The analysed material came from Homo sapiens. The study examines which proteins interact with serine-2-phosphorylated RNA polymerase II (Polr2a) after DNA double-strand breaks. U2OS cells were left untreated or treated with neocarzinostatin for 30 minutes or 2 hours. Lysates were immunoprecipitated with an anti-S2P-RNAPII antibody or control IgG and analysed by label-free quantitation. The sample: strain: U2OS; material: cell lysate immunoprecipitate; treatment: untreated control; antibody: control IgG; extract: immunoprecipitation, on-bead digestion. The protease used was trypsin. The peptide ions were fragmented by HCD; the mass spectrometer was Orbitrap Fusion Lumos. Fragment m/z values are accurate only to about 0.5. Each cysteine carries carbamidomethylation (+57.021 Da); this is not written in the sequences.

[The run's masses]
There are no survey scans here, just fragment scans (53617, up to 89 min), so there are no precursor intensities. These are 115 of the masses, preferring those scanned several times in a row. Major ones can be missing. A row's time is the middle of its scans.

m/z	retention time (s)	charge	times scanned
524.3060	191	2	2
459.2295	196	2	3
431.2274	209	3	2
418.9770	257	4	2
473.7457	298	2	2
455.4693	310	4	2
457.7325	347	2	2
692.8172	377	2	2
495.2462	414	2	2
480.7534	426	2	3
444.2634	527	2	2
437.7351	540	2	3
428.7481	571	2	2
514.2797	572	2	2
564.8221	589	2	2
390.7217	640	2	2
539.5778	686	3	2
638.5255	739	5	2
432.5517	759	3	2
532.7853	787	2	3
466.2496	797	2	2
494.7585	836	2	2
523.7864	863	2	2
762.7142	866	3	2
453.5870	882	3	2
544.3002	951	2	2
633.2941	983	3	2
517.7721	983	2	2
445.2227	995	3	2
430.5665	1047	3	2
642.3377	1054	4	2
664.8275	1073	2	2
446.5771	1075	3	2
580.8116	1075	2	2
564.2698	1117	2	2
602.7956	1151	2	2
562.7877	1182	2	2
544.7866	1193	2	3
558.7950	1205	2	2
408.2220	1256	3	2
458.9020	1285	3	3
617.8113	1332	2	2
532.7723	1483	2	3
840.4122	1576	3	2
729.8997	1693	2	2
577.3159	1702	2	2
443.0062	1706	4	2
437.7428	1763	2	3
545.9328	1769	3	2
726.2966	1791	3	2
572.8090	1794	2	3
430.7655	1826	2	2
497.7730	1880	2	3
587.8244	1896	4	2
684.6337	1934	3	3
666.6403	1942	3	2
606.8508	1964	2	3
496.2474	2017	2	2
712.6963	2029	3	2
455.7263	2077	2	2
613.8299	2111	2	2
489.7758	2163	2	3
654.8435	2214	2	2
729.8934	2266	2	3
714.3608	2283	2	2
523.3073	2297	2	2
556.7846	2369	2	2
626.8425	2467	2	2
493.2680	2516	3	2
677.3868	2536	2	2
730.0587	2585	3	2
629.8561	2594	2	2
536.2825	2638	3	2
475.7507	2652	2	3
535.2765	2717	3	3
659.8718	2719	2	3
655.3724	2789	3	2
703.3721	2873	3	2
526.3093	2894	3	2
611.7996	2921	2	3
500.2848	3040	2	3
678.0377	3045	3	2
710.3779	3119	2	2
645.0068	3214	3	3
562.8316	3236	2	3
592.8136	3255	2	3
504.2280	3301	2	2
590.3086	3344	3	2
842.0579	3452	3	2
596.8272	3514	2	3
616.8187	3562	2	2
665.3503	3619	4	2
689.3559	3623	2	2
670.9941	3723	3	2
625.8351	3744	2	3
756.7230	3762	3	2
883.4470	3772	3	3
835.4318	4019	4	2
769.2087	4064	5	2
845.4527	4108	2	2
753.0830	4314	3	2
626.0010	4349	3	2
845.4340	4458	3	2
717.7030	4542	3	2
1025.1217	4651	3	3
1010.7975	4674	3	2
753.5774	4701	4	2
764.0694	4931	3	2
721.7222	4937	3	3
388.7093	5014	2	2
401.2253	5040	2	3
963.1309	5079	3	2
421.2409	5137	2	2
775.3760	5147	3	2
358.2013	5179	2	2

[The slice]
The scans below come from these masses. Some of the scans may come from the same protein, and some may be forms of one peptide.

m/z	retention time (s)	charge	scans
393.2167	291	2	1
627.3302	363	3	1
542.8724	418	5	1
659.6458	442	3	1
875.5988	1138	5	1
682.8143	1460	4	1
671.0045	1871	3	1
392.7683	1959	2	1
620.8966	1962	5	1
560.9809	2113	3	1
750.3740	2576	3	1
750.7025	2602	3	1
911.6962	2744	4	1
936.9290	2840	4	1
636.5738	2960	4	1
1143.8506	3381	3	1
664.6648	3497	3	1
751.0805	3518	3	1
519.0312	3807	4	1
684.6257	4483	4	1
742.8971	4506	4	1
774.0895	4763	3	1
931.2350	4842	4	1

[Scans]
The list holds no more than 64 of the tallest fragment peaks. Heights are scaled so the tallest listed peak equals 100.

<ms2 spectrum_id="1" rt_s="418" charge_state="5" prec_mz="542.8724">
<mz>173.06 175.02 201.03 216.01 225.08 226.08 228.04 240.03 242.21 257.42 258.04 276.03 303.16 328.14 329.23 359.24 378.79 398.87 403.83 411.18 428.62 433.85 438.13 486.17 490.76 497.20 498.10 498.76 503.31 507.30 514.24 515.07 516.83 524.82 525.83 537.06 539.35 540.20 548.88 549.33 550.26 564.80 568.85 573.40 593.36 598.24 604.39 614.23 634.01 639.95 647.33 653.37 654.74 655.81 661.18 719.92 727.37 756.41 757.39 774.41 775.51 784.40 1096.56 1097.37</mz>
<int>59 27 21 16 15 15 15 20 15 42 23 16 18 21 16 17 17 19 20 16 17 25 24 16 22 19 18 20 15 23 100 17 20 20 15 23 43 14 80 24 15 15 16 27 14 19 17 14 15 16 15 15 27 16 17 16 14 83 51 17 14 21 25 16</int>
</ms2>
Labelled peaks: 276.03 [y2]; 548.88 [y10 2+]; 514.24 [b4]; 727.37 [b7]; 784.40 [b8]; 497.20 [b4-NH3]; 653.37 [b6-NH3]; 756.41 [a8]; 257.42 [a2 or b4 2+]; 1096.56 [y10 or b22 2+]; 539.35 [prec-H2O 5+]; 515.07 [b4 iso1]
Sequences that fit: {"QRNDVGGGGSESQELVPRPGGNNKEK at M+1": "probable"}
Source protein: Smad nuclear-interacting protein 1 (SNIP1, Q8TAD8)

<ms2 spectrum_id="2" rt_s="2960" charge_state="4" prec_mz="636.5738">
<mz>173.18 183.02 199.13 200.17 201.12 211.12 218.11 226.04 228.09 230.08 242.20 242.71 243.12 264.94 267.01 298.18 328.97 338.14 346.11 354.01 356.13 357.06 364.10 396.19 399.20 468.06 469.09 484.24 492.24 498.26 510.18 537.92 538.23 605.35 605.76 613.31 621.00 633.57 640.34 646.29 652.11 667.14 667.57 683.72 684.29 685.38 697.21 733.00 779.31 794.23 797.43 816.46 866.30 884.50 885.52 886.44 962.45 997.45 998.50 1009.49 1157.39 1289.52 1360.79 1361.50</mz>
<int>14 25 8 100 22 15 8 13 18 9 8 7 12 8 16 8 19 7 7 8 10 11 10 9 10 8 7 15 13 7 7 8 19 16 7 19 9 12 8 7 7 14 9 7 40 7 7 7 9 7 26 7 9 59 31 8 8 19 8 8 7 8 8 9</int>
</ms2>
Labelled peaks: 218.11 [y2]; 484.24 [y4]; 243.12 [y4 2+]; 613.31 [y5]; 684.29 [y6]; 797.43 [y7]; 399.20 [y7 2+]; 884.50 [y8]; 997.45 [y9]; 1289.52 [y11]; 1360.79 [y12]; 228.09 [b2]; 357.06 [b3]; 779.31 [y7-H2O]; 211.12 [b2-NH3]; 200.17 [a2 or y2-H2O]; 685.38 [y6 iso1]; 885.52 [y8 iso1]; 998.50 [y9 iso1]
Sequences that fit: {"NLENTQNQIKAEYISLAEHEAK": "secure"}
Source protein: Uveal autoantigen with coiled-coil domains and ankyrin repeats (UACA, Q9BZF9)

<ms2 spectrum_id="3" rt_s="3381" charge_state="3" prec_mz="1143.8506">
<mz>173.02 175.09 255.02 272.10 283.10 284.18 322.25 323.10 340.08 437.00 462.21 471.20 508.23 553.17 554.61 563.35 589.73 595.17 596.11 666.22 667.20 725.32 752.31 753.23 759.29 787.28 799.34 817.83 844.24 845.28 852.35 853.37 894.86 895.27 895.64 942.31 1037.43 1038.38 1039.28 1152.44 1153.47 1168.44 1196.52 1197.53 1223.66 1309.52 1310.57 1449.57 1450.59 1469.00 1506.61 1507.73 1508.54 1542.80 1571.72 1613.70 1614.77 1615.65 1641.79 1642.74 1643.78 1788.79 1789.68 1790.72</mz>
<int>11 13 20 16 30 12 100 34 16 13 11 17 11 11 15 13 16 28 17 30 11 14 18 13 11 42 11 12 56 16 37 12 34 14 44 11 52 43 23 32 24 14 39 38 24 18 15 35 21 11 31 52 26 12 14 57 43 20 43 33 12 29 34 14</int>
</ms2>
Labelled peaks: 175.09 [y1]; 322.25 [y2]; 508.23 [y4]; 595.17 [y5]; 666.22 [y6]; 852.35 [y7]; 1037.43 [y9]; 1152.44 [y10]; 1223.66 [y11]; 1449.57 [y13]; 725.32 [y13 2+]; 1506.61 [y14]; 817.83 [y15 2+]; 1788.79 [y17]; 894.86 [y17 2+]; 272.10 [b2]; 787.28 [b6]; 844.24 [b7]; 471.20 [b8 2+]; 563.35 [b10 2+]; 1309.52 [b12]; 1641.79 [b16]; 255.02 [b2-NH3]; 759.29 [a6]; 1168.44 [a11]; 1196.52 [b11 or y24 2+]; 667.20 [y6 iso1]; 845.28 [b7 iso1]; 853.37 [y7 iso1]; 1153.47 [y10 iso1]; 1310.57 [b12 iso1]; 1450.59 [y13 iso1]; 1642.74 [b16 iso1]; 1789.68 [y17 iso1]
Sequences that fit: {"DRWEEAGPPSALSSSAPGQGPEADGQWASADFR": "secure"}
Source protein: Death-inducer obliterator 1 (DIDO1, Q9BTC0)

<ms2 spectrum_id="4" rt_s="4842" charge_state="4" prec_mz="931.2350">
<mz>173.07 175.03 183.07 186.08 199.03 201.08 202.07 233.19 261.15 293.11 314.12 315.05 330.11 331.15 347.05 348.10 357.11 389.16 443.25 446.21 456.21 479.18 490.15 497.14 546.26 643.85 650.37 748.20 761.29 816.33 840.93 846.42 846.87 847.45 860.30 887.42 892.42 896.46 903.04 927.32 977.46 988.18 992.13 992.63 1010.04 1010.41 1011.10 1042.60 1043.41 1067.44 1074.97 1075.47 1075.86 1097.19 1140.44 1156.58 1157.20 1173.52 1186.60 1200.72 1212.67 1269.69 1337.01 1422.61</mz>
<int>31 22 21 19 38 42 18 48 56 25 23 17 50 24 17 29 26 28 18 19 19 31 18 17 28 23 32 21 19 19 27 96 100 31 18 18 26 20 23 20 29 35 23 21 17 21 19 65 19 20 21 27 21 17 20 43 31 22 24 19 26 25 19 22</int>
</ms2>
Labelled peaks: 446.21 [y4]; 816.33 [y7]; 1042.60 [y9]; 846.42 [y15 2+]; 1010.41 [y18 2+]; 1074.97 [y19 2+]; 1156.58 [y20 2+]; 1212.67 [y21 2+]; 1422.61 [y25 2+]; 261.15 [b2]; 348.10 [b3]; 330.11 [b3-H2O]; 443.25 [b4-H2O]; 233.19 [a2]; 903.04 [b16 2+ or y16 2+]; 1043.41 [y9 iso1]
Sequences that fit: {"FISLMSLSSDGCIYETLIPIRPADPEKNQSLVK": "probable"}
Source protein: Nucleolar protein 11 (NOL11, Q9H8H0)

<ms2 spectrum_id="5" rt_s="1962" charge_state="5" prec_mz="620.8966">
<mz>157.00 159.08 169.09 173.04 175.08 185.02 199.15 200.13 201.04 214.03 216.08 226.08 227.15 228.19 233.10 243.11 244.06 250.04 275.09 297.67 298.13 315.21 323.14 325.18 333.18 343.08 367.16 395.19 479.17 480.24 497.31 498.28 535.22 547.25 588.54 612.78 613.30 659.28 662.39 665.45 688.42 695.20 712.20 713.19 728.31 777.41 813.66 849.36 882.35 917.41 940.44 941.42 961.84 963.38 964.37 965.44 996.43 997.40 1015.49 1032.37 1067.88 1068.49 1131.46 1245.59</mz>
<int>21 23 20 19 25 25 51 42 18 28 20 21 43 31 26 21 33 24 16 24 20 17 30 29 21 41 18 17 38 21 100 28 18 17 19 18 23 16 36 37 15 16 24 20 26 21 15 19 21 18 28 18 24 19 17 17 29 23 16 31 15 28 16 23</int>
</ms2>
Labelled peaks: 547.25 [y4]; 662.39 [y5]; 777.41 [y6]; 940.44 [y7]; 1068.49 [y8]; 917.41 [y15 2+]; 996.43 [y17 2+]; 1032.37 [y18 2+]; 712.20 [y19 3+]; 1131.46 [y21 2+]; 244.06 [b2]; 343.08 [b3]; 497.31 [b5]; 665.45 [b7]; 226.08 [b2-H2O]; 325.18 [b3-H2O]; 479.17 [b5-H2O]; 216.08 [a2]; 315.21 [a3]; 813.66 [y13 2+ or b25 3+]; 159.08 [imm(W)]; 498.28 [b5 iso1]; 941.42 [y7 iso1]
Sequences that fit: {"QDVPGPASSGAAAASAHAADWNKYDDRLMK": "secure"}
Source protein: Uveal autoantigen with coiled-coil domains and ankyrin repeats (UACA, Q9BZF9)

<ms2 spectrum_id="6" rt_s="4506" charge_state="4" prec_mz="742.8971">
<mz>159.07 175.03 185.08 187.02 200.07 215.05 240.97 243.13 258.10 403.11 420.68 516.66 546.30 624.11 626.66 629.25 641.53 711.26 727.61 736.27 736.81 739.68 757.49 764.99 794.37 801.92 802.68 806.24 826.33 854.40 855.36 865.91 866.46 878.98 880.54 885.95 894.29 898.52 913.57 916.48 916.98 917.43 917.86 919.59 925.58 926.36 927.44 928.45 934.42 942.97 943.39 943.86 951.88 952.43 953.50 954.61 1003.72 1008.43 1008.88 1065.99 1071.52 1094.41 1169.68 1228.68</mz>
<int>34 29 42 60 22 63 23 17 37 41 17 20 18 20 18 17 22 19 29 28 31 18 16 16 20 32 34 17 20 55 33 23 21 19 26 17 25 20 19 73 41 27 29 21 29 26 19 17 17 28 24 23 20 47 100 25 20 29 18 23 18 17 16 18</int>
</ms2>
Labelled peaks: 175.03 [y1]; 403.11 [y3]; 757.49 [y6]; 917.43 [y7]; 1228.68 [y10]; 801.92 [y13 2+]; 865.91 [y14 2+]; 916.48 [y15 2+]; 952.43 [y16 2+]; 1008.43 [y17 2+]; 215.05 [b2]; 854.40 [b8]; 953.50 [b9]; 919.59 [b17 2+]; 942.97 [y16-H2O 2+]; 187.02 [a2]; 629.25 [y5 or y16-H2O 3+]; 855.36 [b8 iso1]; 954.61 [b9 iso1]
Sequences that fit: {"DVDGRTPLVLATQMSRPTICQLLIDR": "secure"}
Source protein: Uveal autoantigen with coiled-coil domains and ankyrin repeats (UACA, Q9BZF9)

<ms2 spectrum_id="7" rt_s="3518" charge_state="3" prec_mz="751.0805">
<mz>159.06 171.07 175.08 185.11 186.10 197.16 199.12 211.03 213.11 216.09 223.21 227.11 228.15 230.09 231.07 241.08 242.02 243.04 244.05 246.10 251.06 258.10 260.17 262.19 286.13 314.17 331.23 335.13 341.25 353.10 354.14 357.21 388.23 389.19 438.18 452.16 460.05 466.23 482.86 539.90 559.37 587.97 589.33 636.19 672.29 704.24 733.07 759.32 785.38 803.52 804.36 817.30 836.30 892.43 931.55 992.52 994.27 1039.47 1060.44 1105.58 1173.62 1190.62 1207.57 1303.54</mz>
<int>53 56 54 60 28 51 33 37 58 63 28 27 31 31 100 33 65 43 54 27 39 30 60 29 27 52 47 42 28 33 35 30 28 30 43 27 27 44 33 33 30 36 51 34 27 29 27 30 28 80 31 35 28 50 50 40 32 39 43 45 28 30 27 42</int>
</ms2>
Labelled peaks: 260.17 [y2]; 331.23 [y3]; 803.52 [y7]; 931.55 [y8]; 1173.62 [y10]; 216.09 [b2]; 353.10 [b3]; 466.23 [b4]; 482.86 [b8 2+]; 539.90 [b9 2+]; 1207.57 [b10]; 785.38 [y7-H2O]; 335.13 [b3-H2O]; 804.36 [y7 iso1]
Sequences that fit: {"SKHLQEQLNELKTEIEALK": "secure"}
Source protein: Merlin (NF2, P35240)

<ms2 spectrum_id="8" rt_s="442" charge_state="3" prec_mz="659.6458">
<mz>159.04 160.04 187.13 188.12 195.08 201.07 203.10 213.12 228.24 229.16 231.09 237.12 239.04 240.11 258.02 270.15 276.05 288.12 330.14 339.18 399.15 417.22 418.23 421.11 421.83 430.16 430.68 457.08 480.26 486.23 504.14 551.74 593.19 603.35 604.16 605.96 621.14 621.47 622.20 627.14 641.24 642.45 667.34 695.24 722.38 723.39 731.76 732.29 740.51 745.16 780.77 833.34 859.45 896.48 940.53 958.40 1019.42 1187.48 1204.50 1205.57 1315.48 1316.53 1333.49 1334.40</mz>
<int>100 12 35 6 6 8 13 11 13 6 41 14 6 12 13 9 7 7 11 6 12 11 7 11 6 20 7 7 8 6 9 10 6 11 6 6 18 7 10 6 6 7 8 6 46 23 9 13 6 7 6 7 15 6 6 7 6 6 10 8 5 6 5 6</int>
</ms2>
Labelled peaks: 276.05 [y2]; 239.04 [y4 2+]; 722.38 [y7]; 859.45 [y8]; 430.16 [y8 2+]; 958.40 [y9]; 1204.50 [y11]; 1333.49 [y12]; 667.34 [y12 2+]; 731.76 [y13 2+]; 187.13 [b2]; 288.12 [b3]; 417.22 [b4]; 1019.42 [b9]; 940.53 [y9-H2O]; 1187.48 [y11-NH3]; 1316.53 [y12-NH3]; 270.15 [b3-H2O]; 399.15 [b4-H2O]; 159.04 [a2]; 723.39 [y7 iso1]; 1205.57 [y11 iso1]
Sequences that fit: {"SVTEVKEMDVHTGSNSEK": "secure"}
Source protein: RE1-silencing transcription factor (REST, Q13127)

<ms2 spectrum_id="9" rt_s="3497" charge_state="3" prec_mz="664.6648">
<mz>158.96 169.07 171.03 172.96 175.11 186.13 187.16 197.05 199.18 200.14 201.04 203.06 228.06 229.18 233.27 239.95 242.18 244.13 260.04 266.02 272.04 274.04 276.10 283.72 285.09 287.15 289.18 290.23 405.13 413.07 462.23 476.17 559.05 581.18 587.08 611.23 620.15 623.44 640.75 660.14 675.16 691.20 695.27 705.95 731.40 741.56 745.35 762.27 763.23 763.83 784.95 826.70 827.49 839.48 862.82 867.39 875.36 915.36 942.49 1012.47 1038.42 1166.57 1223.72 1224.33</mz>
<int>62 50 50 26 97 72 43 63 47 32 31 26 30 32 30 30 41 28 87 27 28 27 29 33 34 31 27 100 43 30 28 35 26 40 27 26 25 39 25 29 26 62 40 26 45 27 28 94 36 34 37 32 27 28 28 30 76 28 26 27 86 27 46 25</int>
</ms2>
Labelled peaks: 175.11 [y1]; 290.23 [y2]; 405.13 [y3]; 203.06 [y3 2+]; 476.17 [y4]; 691.20 [y6]; 762.27 [y7]; 875.36 [y8]; 1038.42 [y9]; 1166.57 [y10]; 171.03 [b2]; 559.05 [b10 2+]; 695.27 [b13 2+]; 745.35 [y7-NH3]; 244.13 [a3]; 272.04 [b3 or y2-H2O]; 158.96 [imm(W)]; 763.23 [y7 iso1]
Sequences that fit: {"GLTWDPVGKYIASQADDR": "secure"}
Source protein: Protein HIRA (HIRA, P54198)

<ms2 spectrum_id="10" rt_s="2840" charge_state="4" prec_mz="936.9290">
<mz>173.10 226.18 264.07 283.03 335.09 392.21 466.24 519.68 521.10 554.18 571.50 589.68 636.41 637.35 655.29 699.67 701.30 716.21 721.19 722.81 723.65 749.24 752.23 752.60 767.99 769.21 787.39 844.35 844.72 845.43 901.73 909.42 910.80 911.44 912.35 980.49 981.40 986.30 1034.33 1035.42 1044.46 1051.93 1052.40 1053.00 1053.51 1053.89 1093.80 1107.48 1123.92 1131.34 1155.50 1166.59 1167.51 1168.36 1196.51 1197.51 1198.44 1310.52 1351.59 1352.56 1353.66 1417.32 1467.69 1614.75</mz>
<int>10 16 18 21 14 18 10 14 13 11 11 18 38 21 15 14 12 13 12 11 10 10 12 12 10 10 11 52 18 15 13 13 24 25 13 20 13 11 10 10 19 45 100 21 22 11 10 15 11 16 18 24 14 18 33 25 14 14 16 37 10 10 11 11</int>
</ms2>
Labelled peaks: 636.41 [y5]; 909.42 [y8]; 980.49 [y9]; 1166.59 [y10]; 1351.59 [y12]; 1052.40 [y20 2+]; 1310.52 [y26 2+]; 716.21 [b5]; 787.39 [b6]; 844.35 [b7]; 519.68 [b9 2+]; 1196.51 [b11]; 655.29 [b12 2+]; 1107.48 [b10-H2O]; 637.35 [y5 iso1]; 981.40 [y9 iso1]; 1167.51 [y10 iso1]; 1197.51 [b11 iso1]
Sequences that fit: {"DRWEEAGPPSALSSSAPGQGPEADGQWASADFREGK at M+1": "probable"}
Source protein: Death-inducer obliterator 1 (DIDO1, Q9BTC0)

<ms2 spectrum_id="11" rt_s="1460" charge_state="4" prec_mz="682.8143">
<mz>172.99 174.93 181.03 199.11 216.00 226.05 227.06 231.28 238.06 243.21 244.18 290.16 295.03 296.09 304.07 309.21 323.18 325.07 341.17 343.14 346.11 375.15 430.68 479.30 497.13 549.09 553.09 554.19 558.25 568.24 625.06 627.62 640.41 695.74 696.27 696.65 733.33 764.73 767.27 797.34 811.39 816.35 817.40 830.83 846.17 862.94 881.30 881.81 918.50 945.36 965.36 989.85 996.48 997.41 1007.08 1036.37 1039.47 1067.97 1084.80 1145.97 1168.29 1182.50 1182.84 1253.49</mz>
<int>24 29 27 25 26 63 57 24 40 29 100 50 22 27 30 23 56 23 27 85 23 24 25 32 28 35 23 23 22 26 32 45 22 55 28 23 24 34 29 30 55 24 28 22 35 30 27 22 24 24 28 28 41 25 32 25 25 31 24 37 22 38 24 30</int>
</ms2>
Relative to scan 5, the neutral mass is about 372.22 Da lighter. The peaks in common include scan 5's b2, b3 and b5. Shifted by that mass, divided by the ion's charge: that scan's y5 to 290.16 (y2 here), y7 to 568.24 (y4 here), y8 to 696.27 (y5 here), y18 2+ to 846.17 (y15 2+ here), y21 2+ to 945.36 (y18 2+ here).
Labelled peaks: 290.16 [y2]; 568.24 [y4]; 696.27 [y5]; 996.48 [y7]; 1182.50 [y9]; 1253.49 [y10]; 846.17 [y15 2+]; 881.30 [y16 2+]; 945.36 [y18 2+]; 1067.97 [y21 2+]; 244.18 [b2]; 343.14 [b3]; 497.13 [b5]; 226.05 [b2-H2O]; 325.07 [b3-H2O]; 216.00 [a2]; 997.41 [y7 iso1]
Sequences that fit: {"QDVPGPASSGAAAASAHAADWNKYDDR": "secure"}
Source protein: Uveal autoantigen with coiled-coil domains and ankyrin repeats (UACA, Q9BZF9)

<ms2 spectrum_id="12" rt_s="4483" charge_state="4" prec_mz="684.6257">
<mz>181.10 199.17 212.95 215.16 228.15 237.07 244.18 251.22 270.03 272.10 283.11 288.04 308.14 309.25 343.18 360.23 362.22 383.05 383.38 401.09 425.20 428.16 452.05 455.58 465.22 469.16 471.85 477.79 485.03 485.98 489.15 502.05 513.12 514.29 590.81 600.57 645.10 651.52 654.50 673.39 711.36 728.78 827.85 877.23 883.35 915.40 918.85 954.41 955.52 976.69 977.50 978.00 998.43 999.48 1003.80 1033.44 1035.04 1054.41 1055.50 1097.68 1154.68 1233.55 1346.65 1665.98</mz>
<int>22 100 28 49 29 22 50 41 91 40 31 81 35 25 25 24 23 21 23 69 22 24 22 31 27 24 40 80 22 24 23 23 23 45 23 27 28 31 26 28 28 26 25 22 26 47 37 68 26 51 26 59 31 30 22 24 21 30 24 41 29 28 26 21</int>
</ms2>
Labelled peaks: 244.18 [y2]; 954.41 [y8]; 477.79 [y8 2+]; 673.39 [y11 2+]; 883.35 [y15 2+]; 918.85 [y16 2+]; 976.69 [y17 2+]; 651.52 [y17 3+]; 1054.41 [y19 2+]; 288.04 [b3]; 401.09 [b4]; 514.29 [b5]; 1665.98 [b16]; 1003.80 [b19 2+]; 711.36 [y6-NH3]; 270.03 [b3-H2O]; 383.05 [b4-H2O]; 955.52 [y8 iso1]
Sequences that fit: {"GTELLLGVDALGLHIYDPENRLTPK at M+1": "secure"}
Source protein: Merlin (NF2, P35240)

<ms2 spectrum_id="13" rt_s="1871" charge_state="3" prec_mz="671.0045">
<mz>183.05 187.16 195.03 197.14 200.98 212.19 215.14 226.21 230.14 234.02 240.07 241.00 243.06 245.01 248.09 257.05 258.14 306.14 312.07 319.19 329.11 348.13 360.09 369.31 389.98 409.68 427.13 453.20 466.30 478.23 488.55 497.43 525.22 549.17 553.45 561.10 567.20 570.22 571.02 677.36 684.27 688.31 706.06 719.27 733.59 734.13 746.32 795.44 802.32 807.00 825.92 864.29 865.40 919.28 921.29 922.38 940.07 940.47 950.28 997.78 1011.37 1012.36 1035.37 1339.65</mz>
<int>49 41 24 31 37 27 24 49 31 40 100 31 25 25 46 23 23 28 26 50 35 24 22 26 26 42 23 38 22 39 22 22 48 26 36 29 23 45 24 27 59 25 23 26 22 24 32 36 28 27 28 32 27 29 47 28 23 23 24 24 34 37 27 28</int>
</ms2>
Labelled peaks: 248.09 [y2]; 319.19 [y3]; 684.27 [y6]; 940.47 [y8]; 1011.37 [y9]; 570.22 [y10 2+]; 1339.65 [y12]; 706.06 [y13 2+]; 215.14 [b2]; 497.43 [y9-H2O 2+]; 940.07 [y17-H2O 2+]; 453.20 [b4-H2O]; 187.16 [a2]; 802.32 [b14-NH3 2+ or b14-H2O 2+]
Sequences that fit: {"LTQQEAAEKAQQMYAATK at M+1": "secure"}
Source protein: DNA polymerase subunit gamma-1 (POLG, P54098)

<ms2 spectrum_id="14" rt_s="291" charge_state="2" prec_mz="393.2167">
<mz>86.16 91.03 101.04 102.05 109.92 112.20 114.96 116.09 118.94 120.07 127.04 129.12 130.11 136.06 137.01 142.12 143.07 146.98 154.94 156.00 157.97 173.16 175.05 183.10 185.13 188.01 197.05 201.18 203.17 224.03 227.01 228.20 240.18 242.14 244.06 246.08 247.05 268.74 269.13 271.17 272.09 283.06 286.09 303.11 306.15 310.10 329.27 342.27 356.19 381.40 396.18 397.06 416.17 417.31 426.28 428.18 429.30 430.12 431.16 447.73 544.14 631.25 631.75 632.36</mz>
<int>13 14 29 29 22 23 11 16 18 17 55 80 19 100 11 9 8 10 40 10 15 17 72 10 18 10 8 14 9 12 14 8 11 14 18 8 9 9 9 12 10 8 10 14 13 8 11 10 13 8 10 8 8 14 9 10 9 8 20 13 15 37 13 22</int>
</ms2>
Labelled peaks: 175.05 [y1]; 303.11 [y2]; 431.16 [y3]; 631.25 [y5]; 154.94 [b2]; 242.14 [b3]; 157.97 [y1-NH3]; 286.09 [y2-NH3]; 224.03 [b3-H2O]; 127.04 [a2]; 86.16 [imm(L/I)]
Sequences that fit: {"GPSLQQR": "secure"}
Source protein: Uveal autoantigen with coiled-coil domains and ankyrin repeats (UACA, Q9BZF9)

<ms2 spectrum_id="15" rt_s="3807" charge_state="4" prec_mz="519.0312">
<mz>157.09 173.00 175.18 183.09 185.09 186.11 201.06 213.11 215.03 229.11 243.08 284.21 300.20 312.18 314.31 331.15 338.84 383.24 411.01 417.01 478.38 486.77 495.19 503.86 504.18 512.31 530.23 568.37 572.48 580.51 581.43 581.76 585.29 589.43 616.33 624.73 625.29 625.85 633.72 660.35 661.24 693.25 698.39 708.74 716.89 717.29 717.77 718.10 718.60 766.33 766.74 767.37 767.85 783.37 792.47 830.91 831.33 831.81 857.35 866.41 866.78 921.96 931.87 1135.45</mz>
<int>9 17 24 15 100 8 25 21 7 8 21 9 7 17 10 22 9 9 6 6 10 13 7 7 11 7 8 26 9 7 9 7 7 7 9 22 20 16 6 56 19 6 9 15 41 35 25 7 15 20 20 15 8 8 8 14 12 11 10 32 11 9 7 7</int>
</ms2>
Labelled peaks: 175.18 [y1]; 331.15 [y2]; 338.84 [y5 2+]; 504.18 [y8 2+]; 1135.45 [y9]; 568.37 [y9 2+]; 624.73 [y10 2+]; 417.01 [y10 3+]; 660.35 [y11 2+]; 716.89 [y12 2+]; 478.38 [y12 3+]; 766.74 [y13 2+]; 830.91 [y14 2+]; 866.41 [y15 2+]; 213.11 [b2]; 157.09 [y1-H2O]; 530.23 [y4-NH3]; 921.96 [y16-H2O 2+]; 185.09 [a2]; 314.31 [a3 or y2-NH3]
Sequences that fit: {"VLEAEVLALKMAEESERR": "secure"}
Source protein: Merlin (NF2, P35240)

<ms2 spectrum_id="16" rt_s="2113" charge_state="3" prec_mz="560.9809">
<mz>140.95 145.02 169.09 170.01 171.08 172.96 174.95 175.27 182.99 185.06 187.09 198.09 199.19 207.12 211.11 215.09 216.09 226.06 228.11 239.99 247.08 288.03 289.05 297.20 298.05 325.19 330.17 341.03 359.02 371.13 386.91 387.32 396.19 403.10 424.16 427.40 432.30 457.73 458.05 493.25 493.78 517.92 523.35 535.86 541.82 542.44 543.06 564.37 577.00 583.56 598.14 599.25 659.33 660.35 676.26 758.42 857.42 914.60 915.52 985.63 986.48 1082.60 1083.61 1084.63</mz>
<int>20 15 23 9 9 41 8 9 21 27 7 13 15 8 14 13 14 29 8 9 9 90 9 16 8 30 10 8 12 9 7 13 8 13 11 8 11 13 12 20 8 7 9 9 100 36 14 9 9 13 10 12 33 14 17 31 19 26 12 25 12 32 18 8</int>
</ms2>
Labelled peaks: 174.95 [y1]; 659.33 [y5]; 330.17 [y5 2+]; 758.42 [y6]; 857.42 [y7]; 914.60 [y8]; 457.73 [y8 2+]; 985.63 [y9]; 493.25 [y9 2+]; 1082.60 [y10]; 541.82 [y10 2+]; 172.96 [b2]; 288.03 [b3]; 599.25 [b6]; 145.02 [a2]; 432.30 [y3 or y12 3+]; 660.35 [y5 iso1]; 915.52 [y8 iso1]; 986.48 [y9 iso1]; 1083.61 [y10 iso1]
Sequences that fit: {"DGDVVLPAGVVVKQER": "secure"}
Source protein: Smad nuclear-interacting protein 1 (SNIP1, Q8TAD8)

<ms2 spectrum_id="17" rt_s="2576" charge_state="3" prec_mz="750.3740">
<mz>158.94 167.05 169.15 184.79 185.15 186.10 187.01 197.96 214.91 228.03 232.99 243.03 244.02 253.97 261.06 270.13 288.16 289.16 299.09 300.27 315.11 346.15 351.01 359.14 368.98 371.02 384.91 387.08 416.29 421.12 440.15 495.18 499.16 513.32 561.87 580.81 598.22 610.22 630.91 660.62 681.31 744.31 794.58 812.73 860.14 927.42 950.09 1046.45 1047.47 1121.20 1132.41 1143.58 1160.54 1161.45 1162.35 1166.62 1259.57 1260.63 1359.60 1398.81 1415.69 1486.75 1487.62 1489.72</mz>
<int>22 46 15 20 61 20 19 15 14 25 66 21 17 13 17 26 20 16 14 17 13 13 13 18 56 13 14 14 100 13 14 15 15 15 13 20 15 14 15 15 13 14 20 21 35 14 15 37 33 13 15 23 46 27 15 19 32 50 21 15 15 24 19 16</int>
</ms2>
Labelled peaks: 416.29 [y3]; 495.18 [y8 2+]; 1046.45 [y9]; 1160.54 [y10]; 580.81 [y10 2+]; 1259.57 [y11]; 1415.69 [y13]; 1486.75 [y14]; 261.06 [b2]; 1260.63 [b14]; 630.91 [b14 2+]; 860.14 [b18 2+]; 513.32 [y4-H2O]; 243.03 [b2-H2O]; 232.99 [a2]; 387.08 [b4-H2O or y6 2+]; 1161.45 [y10 iso1]; 1487.62 [y14 iso1]
Sequences that fit: {"EMGSATSVAGVVNGESLEDIRK": "secure"}
Source protein: Protein HIRA (HIRA, P54198)

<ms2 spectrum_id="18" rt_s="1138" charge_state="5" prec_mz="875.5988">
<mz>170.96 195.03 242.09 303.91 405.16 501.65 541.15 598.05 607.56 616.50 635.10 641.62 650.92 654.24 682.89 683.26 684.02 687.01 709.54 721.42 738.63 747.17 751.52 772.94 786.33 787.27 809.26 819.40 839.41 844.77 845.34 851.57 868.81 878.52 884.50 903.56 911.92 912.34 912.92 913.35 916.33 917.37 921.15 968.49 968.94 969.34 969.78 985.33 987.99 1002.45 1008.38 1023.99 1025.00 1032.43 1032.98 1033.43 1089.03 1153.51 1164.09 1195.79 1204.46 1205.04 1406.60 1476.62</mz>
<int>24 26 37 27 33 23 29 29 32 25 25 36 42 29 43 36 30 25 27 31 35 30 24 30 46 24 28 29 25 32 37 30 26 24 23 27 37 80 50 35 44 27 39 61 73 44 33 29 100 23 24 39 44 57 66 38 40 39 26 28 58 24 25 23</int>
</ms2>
Labelled peaks: 541.15 [y5]; 751.52 [y7]; 682.89 [y12 2+]; 868.81 [y15 2+]; 911.92 [y16 2+]; 968.49 [y17 2+]; 1089.03 [y19 2+]; 1153.51 [y20 2+]; 1204.46 [y21 2+]; 884.50 [y23 3+]; 1406.60 [y24 2+]; 786.33 [b7]; 1002.45 [b9]; 501.65 [b9 2+]; 616.50 [b11 2+]; 1476.62 [b14]; 985.33 [b9-NH3]; 654.24 [y6 or b6-NH3]; 787.27 [b7 iso1]
Sequences that fit: {"KGNENQDESQTSASSCDETEIQISNQEEAERQPLGHVTK": "probable"}
Source protein: Nucleolar and spindle-associated protein 1 (NUSAP1, Q9BXS6)

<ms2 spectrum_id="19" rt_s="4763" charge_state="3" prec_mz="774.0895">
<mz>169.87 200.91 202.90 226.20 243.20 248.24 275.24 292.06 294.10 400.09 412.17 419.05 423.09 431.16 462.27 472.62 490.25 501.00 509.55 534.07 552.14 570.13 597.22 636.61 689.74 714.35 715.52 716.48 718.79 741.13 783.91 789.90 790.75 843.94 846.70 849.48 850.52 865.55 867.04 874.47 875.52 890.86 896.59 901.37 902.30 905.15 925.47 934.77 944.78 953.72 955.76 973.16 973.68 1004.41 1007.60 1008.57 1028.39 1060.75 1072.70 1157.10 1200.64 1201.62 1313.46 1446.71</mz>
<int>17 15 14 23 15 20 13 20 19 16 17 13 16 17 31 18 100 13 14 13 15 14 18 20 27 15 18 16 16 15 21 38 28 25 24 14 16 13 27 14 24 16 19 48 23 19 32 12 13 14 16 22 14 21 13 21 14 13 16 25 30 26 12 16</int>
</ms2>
Labelled peaks: 248.24 [y2]; 1007.60 [y8]; 294.10 [b5 2+]; 715.52 [b6]; 901.37 [b8]; 1200.64 [b11]; 850.52 [b15-H2O 2+]; 292.06 [a2]; 462.27 [a4]; 490.25 [y4 or b4]; 902.30 [b8 iso1]; 1201.62 [b11 iso1]
Sequences that fit: {"RYGIPQGEALDIYQIIELTK": "probable"}
Source protein: DNA polymerase subunit gamma-1 (POLG, P54098)

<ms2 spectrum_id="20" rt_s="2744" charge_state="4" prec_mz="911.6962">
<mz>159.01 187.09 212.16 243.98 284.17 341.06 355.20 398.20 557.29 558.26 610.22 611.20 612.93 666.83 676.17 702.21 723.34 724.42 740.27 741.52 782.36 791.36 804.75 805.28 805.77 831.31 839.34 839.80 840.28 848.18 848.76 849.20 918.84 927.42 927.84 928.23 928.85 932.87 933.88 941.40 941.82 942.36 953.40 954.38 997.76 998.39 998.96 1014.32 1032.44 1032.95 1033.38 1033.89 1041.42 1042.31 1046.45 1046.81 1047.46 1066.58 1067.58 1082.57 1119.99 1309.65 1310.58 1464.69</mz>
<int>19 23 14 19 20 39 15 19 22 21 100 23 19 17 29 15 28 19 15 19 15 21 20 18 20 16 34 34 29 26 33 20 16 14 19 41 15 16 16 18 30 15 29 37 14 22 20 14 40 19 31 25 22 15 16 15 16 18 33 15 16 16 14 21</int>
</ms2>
Labelled peaks: 284.17 [y2]; 355.20 [y3]; 610.22 [y6]; 723.34 [y7]; 953.40 [y9]; 1066.58 [y10]; 1309.65 [y13]; 1067.58 [y30 3+]; 557.29 [b5]; 782.36 [b7]; 998.39 [b9]; 740.27 [b13 2+]; 804.75 [b14 2+]; 848.76 [b15 2+]; 941.82 [b16 2+]; 1041.42 [b18 2+]; 1119.99 [b20 2+]; 1032.44 [b18-H2O 2+]; 997.76 [b17 2+ or y28 3+]; 159.01 [imm(W)]; 611.20 [y6 iso1]; 1310.58 [y13 iso1]
Sequences that fit: {"ARDTLPQSESHQEESWLSVGPGGEITELPASAHK": "secure"}
Source protein: Transcription termination factor 1 (TTF1, Q15361)

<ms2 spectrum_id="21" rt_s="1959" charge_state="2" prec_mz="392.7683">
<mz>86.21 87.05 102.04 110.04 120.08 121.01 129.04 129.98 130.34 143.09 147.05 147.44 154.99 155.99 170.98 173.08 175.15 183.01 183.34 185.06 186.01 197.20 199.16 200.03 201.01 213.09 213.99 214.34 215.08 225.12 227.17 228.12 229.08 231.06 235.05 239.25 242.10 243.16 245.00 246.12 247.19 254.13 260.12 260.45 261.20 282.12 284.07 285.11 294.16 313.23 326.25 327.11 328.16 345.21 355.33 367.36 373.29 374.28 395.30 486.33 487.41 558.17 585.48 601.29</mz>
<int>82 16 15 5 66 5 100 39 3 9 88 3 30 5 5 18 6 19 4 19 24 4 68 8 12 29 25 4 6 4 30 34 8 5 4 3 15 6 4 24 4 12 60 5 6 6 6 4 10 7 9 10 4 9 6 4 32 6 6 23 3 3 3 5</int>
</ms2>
Labelled peaks: 147.05 [y1]; 260.12 [y2]; 373.29 [y3]; 486.33 [y4]; 170.98 [b2]; 129.04 [y1-H2O]; 242.10 [y2-H2O]; 282.12 [b3-NH3]; 143.09 [a2]; 86.21 [imm(L/I)]; 374.28 [y3 iso1]; 487.41 [y4 iso1]
Sequences that fit: {"GLQLLLK": "favoured"}

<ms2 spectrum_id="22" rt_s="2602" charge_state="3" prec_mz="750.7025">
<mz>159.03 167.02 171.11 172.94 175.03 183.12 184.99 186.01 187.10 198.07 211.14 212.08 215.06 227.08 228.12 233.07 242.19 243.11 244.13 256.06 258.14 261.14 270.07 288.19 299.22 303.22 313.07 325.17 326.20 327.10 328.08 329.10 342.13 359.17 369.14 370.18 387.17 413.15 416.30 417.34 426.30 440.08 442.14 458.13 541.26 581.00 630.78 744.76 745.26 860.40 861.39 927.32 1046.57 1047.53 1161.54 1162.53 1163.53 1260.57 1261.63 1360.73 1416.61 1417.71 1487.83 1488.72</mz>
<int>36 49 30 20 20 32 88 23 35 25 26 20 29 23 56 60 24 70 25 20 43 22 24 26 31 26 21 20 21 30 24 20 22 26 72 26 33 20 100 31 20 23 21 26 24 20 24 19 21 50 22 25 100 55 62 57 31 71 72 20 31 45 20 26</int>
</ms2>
Relative to scan 17, the neutral mass is about 0.99 Da heavier. Recurring here: that scan's b2, y3 and y9.
Labelled peaks: 303.22 [y2]; 416.30 [y3]; 1046.57 [y9]; 1161.54 [y10]; 1260.57 [y11]; 630.78 [y11 2+]; 1416.61 [y13]; 1487.83 [y14]; 261.14 [b2]; 1261.63 [b14]; 243.11 [b2-H2O]; 458.13 [b5-H2O]; 233.07 [a2]; 387.17 [y6 2+ or b4-H2O]; 860.40 [y7 or b18 2+]; 417.34 [y3 iso1]; 1047.53 [y9 iso1]
Sequences that fit: {"EMGSATSVAGVVN(+0.98)GESLEDIRK": "favoured"}
Source protein: Protein HIRA (HIRA, P54198), if the peptide is right

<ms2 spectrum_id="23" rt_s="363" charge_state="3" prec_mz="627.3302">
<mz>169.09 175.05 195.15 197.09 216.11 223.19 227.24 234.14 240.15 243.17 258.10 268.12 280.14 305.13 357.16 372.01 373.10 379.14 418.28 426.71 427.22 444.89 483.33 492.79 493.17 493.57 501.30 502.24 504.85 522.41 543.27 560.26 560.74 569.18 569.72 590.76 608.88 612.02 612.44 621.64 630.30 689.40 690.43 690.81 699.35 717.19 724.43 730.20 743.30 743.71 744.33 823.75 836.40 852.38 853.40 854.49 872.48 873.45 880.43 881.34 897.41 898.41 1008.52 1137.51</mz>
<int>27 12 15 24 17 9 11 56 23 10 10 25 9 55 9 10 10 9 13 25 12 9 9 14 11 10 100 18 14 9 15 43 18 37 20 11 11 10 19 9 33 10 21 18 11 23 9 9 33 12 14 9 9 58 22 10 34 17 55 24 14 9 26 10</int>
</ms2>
Labelled peaks: 373.10 [y3]; 630.30 [y5]; 743.30 [y6]; 880.43 [y7]; 1137.51 [b10]; 569.18 [b10 2+]; 560.26 [b10-H2O 2+]; 621.64 [prec-H2O 3+]; 881.34 [y7 iso1]
Sequences that fit: {"LEQNLSGEEHLQELLK": "secure"}
Source protein: Golgin subfamily A member 1 (GOLGA1, Q92805)

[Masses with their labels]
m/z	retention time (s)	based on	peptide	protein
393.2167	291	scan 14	GPSLQQR	UACA
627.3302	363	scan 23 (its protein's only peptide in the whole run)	LEQNLSGEEHLQELLK	GOLGA1 (rests on one peptide)
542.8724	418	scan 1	QRNDVGGGGSESQELVPRPGGNNKEK at M+1	SNIP1
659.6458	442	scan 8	SVTEVKEMDVHTGSNSEK	REST
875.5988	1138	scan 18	KGNENQDESQTSASSCDETEIQISNQEEAERQPLGHVTK	NUSAP1
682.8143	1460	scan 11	QDVPGPASSGAAAASAHAADWNKYDDR	UACA
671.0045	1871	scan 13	LTQQEAAEKAQQMYAATK at M+1	POLG
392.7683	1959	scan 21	GLQLLLK (uncertain)	-
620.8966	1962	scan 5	QDVPGPASSGAAAASAHAADWNKYDDRLMK	UACA
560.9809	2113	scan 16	DGDVVLPAGVVVKQER	SNIP1
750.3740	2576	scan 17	EMGSATSVAGVVNGESLEDIRK	HIRA
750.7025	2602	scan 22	EMGSATSVAGVVN(+0.98)GESLEDIRK (uncertain)	HIRA, if the peptide is right
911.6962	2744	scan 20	ARDTLPQSESHQEESWLSVGPGGEITELPASAHK	TTF1
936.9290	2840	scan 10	DRWEEAGPPSALSSSAPGQGPEADGQWASADFREGK at M+1	DIDO1
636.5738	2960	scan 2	NLENTQNQIKAEYISLAEHEAK	UACA
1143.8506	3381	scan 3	DRWEEAGPPSALSSSAPGQGPEADGQWASADFR	DIDO1
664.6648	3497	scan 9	GLTWDPVGKYIASQADDR	HIRA
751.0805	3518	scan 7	SKHLQEQLNELKTEIEALK	NF2
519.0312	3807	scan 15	VLEAEVLALKMAEESERR	NF2
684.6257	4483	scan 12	GTELLLGVDALGLHIYDPENRLTPK at M+1	NF2
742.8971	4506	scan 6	DVDGRTPLVLATQMSRPTICQLLIDR	UACA
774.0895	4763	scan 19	RYGIPQGEALDIYQIIELTK	POLG
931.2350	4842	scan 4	FISLMSLSSDGCIYETLIPIRPADPEKNQSLVK	NOL11

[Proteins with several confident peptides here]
- Scans 1 and 16: 2 peptides of Smad nuclear-interacting protein 1 (SNIP1, Q8TAD8). These scans cover residues 18-33 and 191-216 of its 396 residues.
- Scans 2, 5, 6, 11 and 14: 5 peptides of Uveal autoantigen with coiled-coil domains and ankyrin repeats (UACA, Q9BZF9). These scans cover residues 11-40, 164-189, 269-275 and 910-931 of its 1416 residues.
- Scans 3 and 10: 2 peptides of Death-inducer obliterator 1 (DIDO1, Q9BTC0). These scans cover residues 2039-2074 of its 2240 residues.
- Scans 7, 12 and 15: 3 peptides of Merlin (NF2, P35240). These scans cover residues 229-253, 430-447 and 532-550 of its 595 residues.
- Scans 9 and 17: 2 peptides of Protein HIRA (HIRA, P54198). These scans cover residues 179-196 and 422-443 of its 1017 residues. Scan 22 may belong here too.
- Scans 13 and 19: 2 peptides of DNA polymerase subunit gamma-1 (POLG, P54098). These scans cover residues 973-990 and 1209-1228 of its 1239 residues.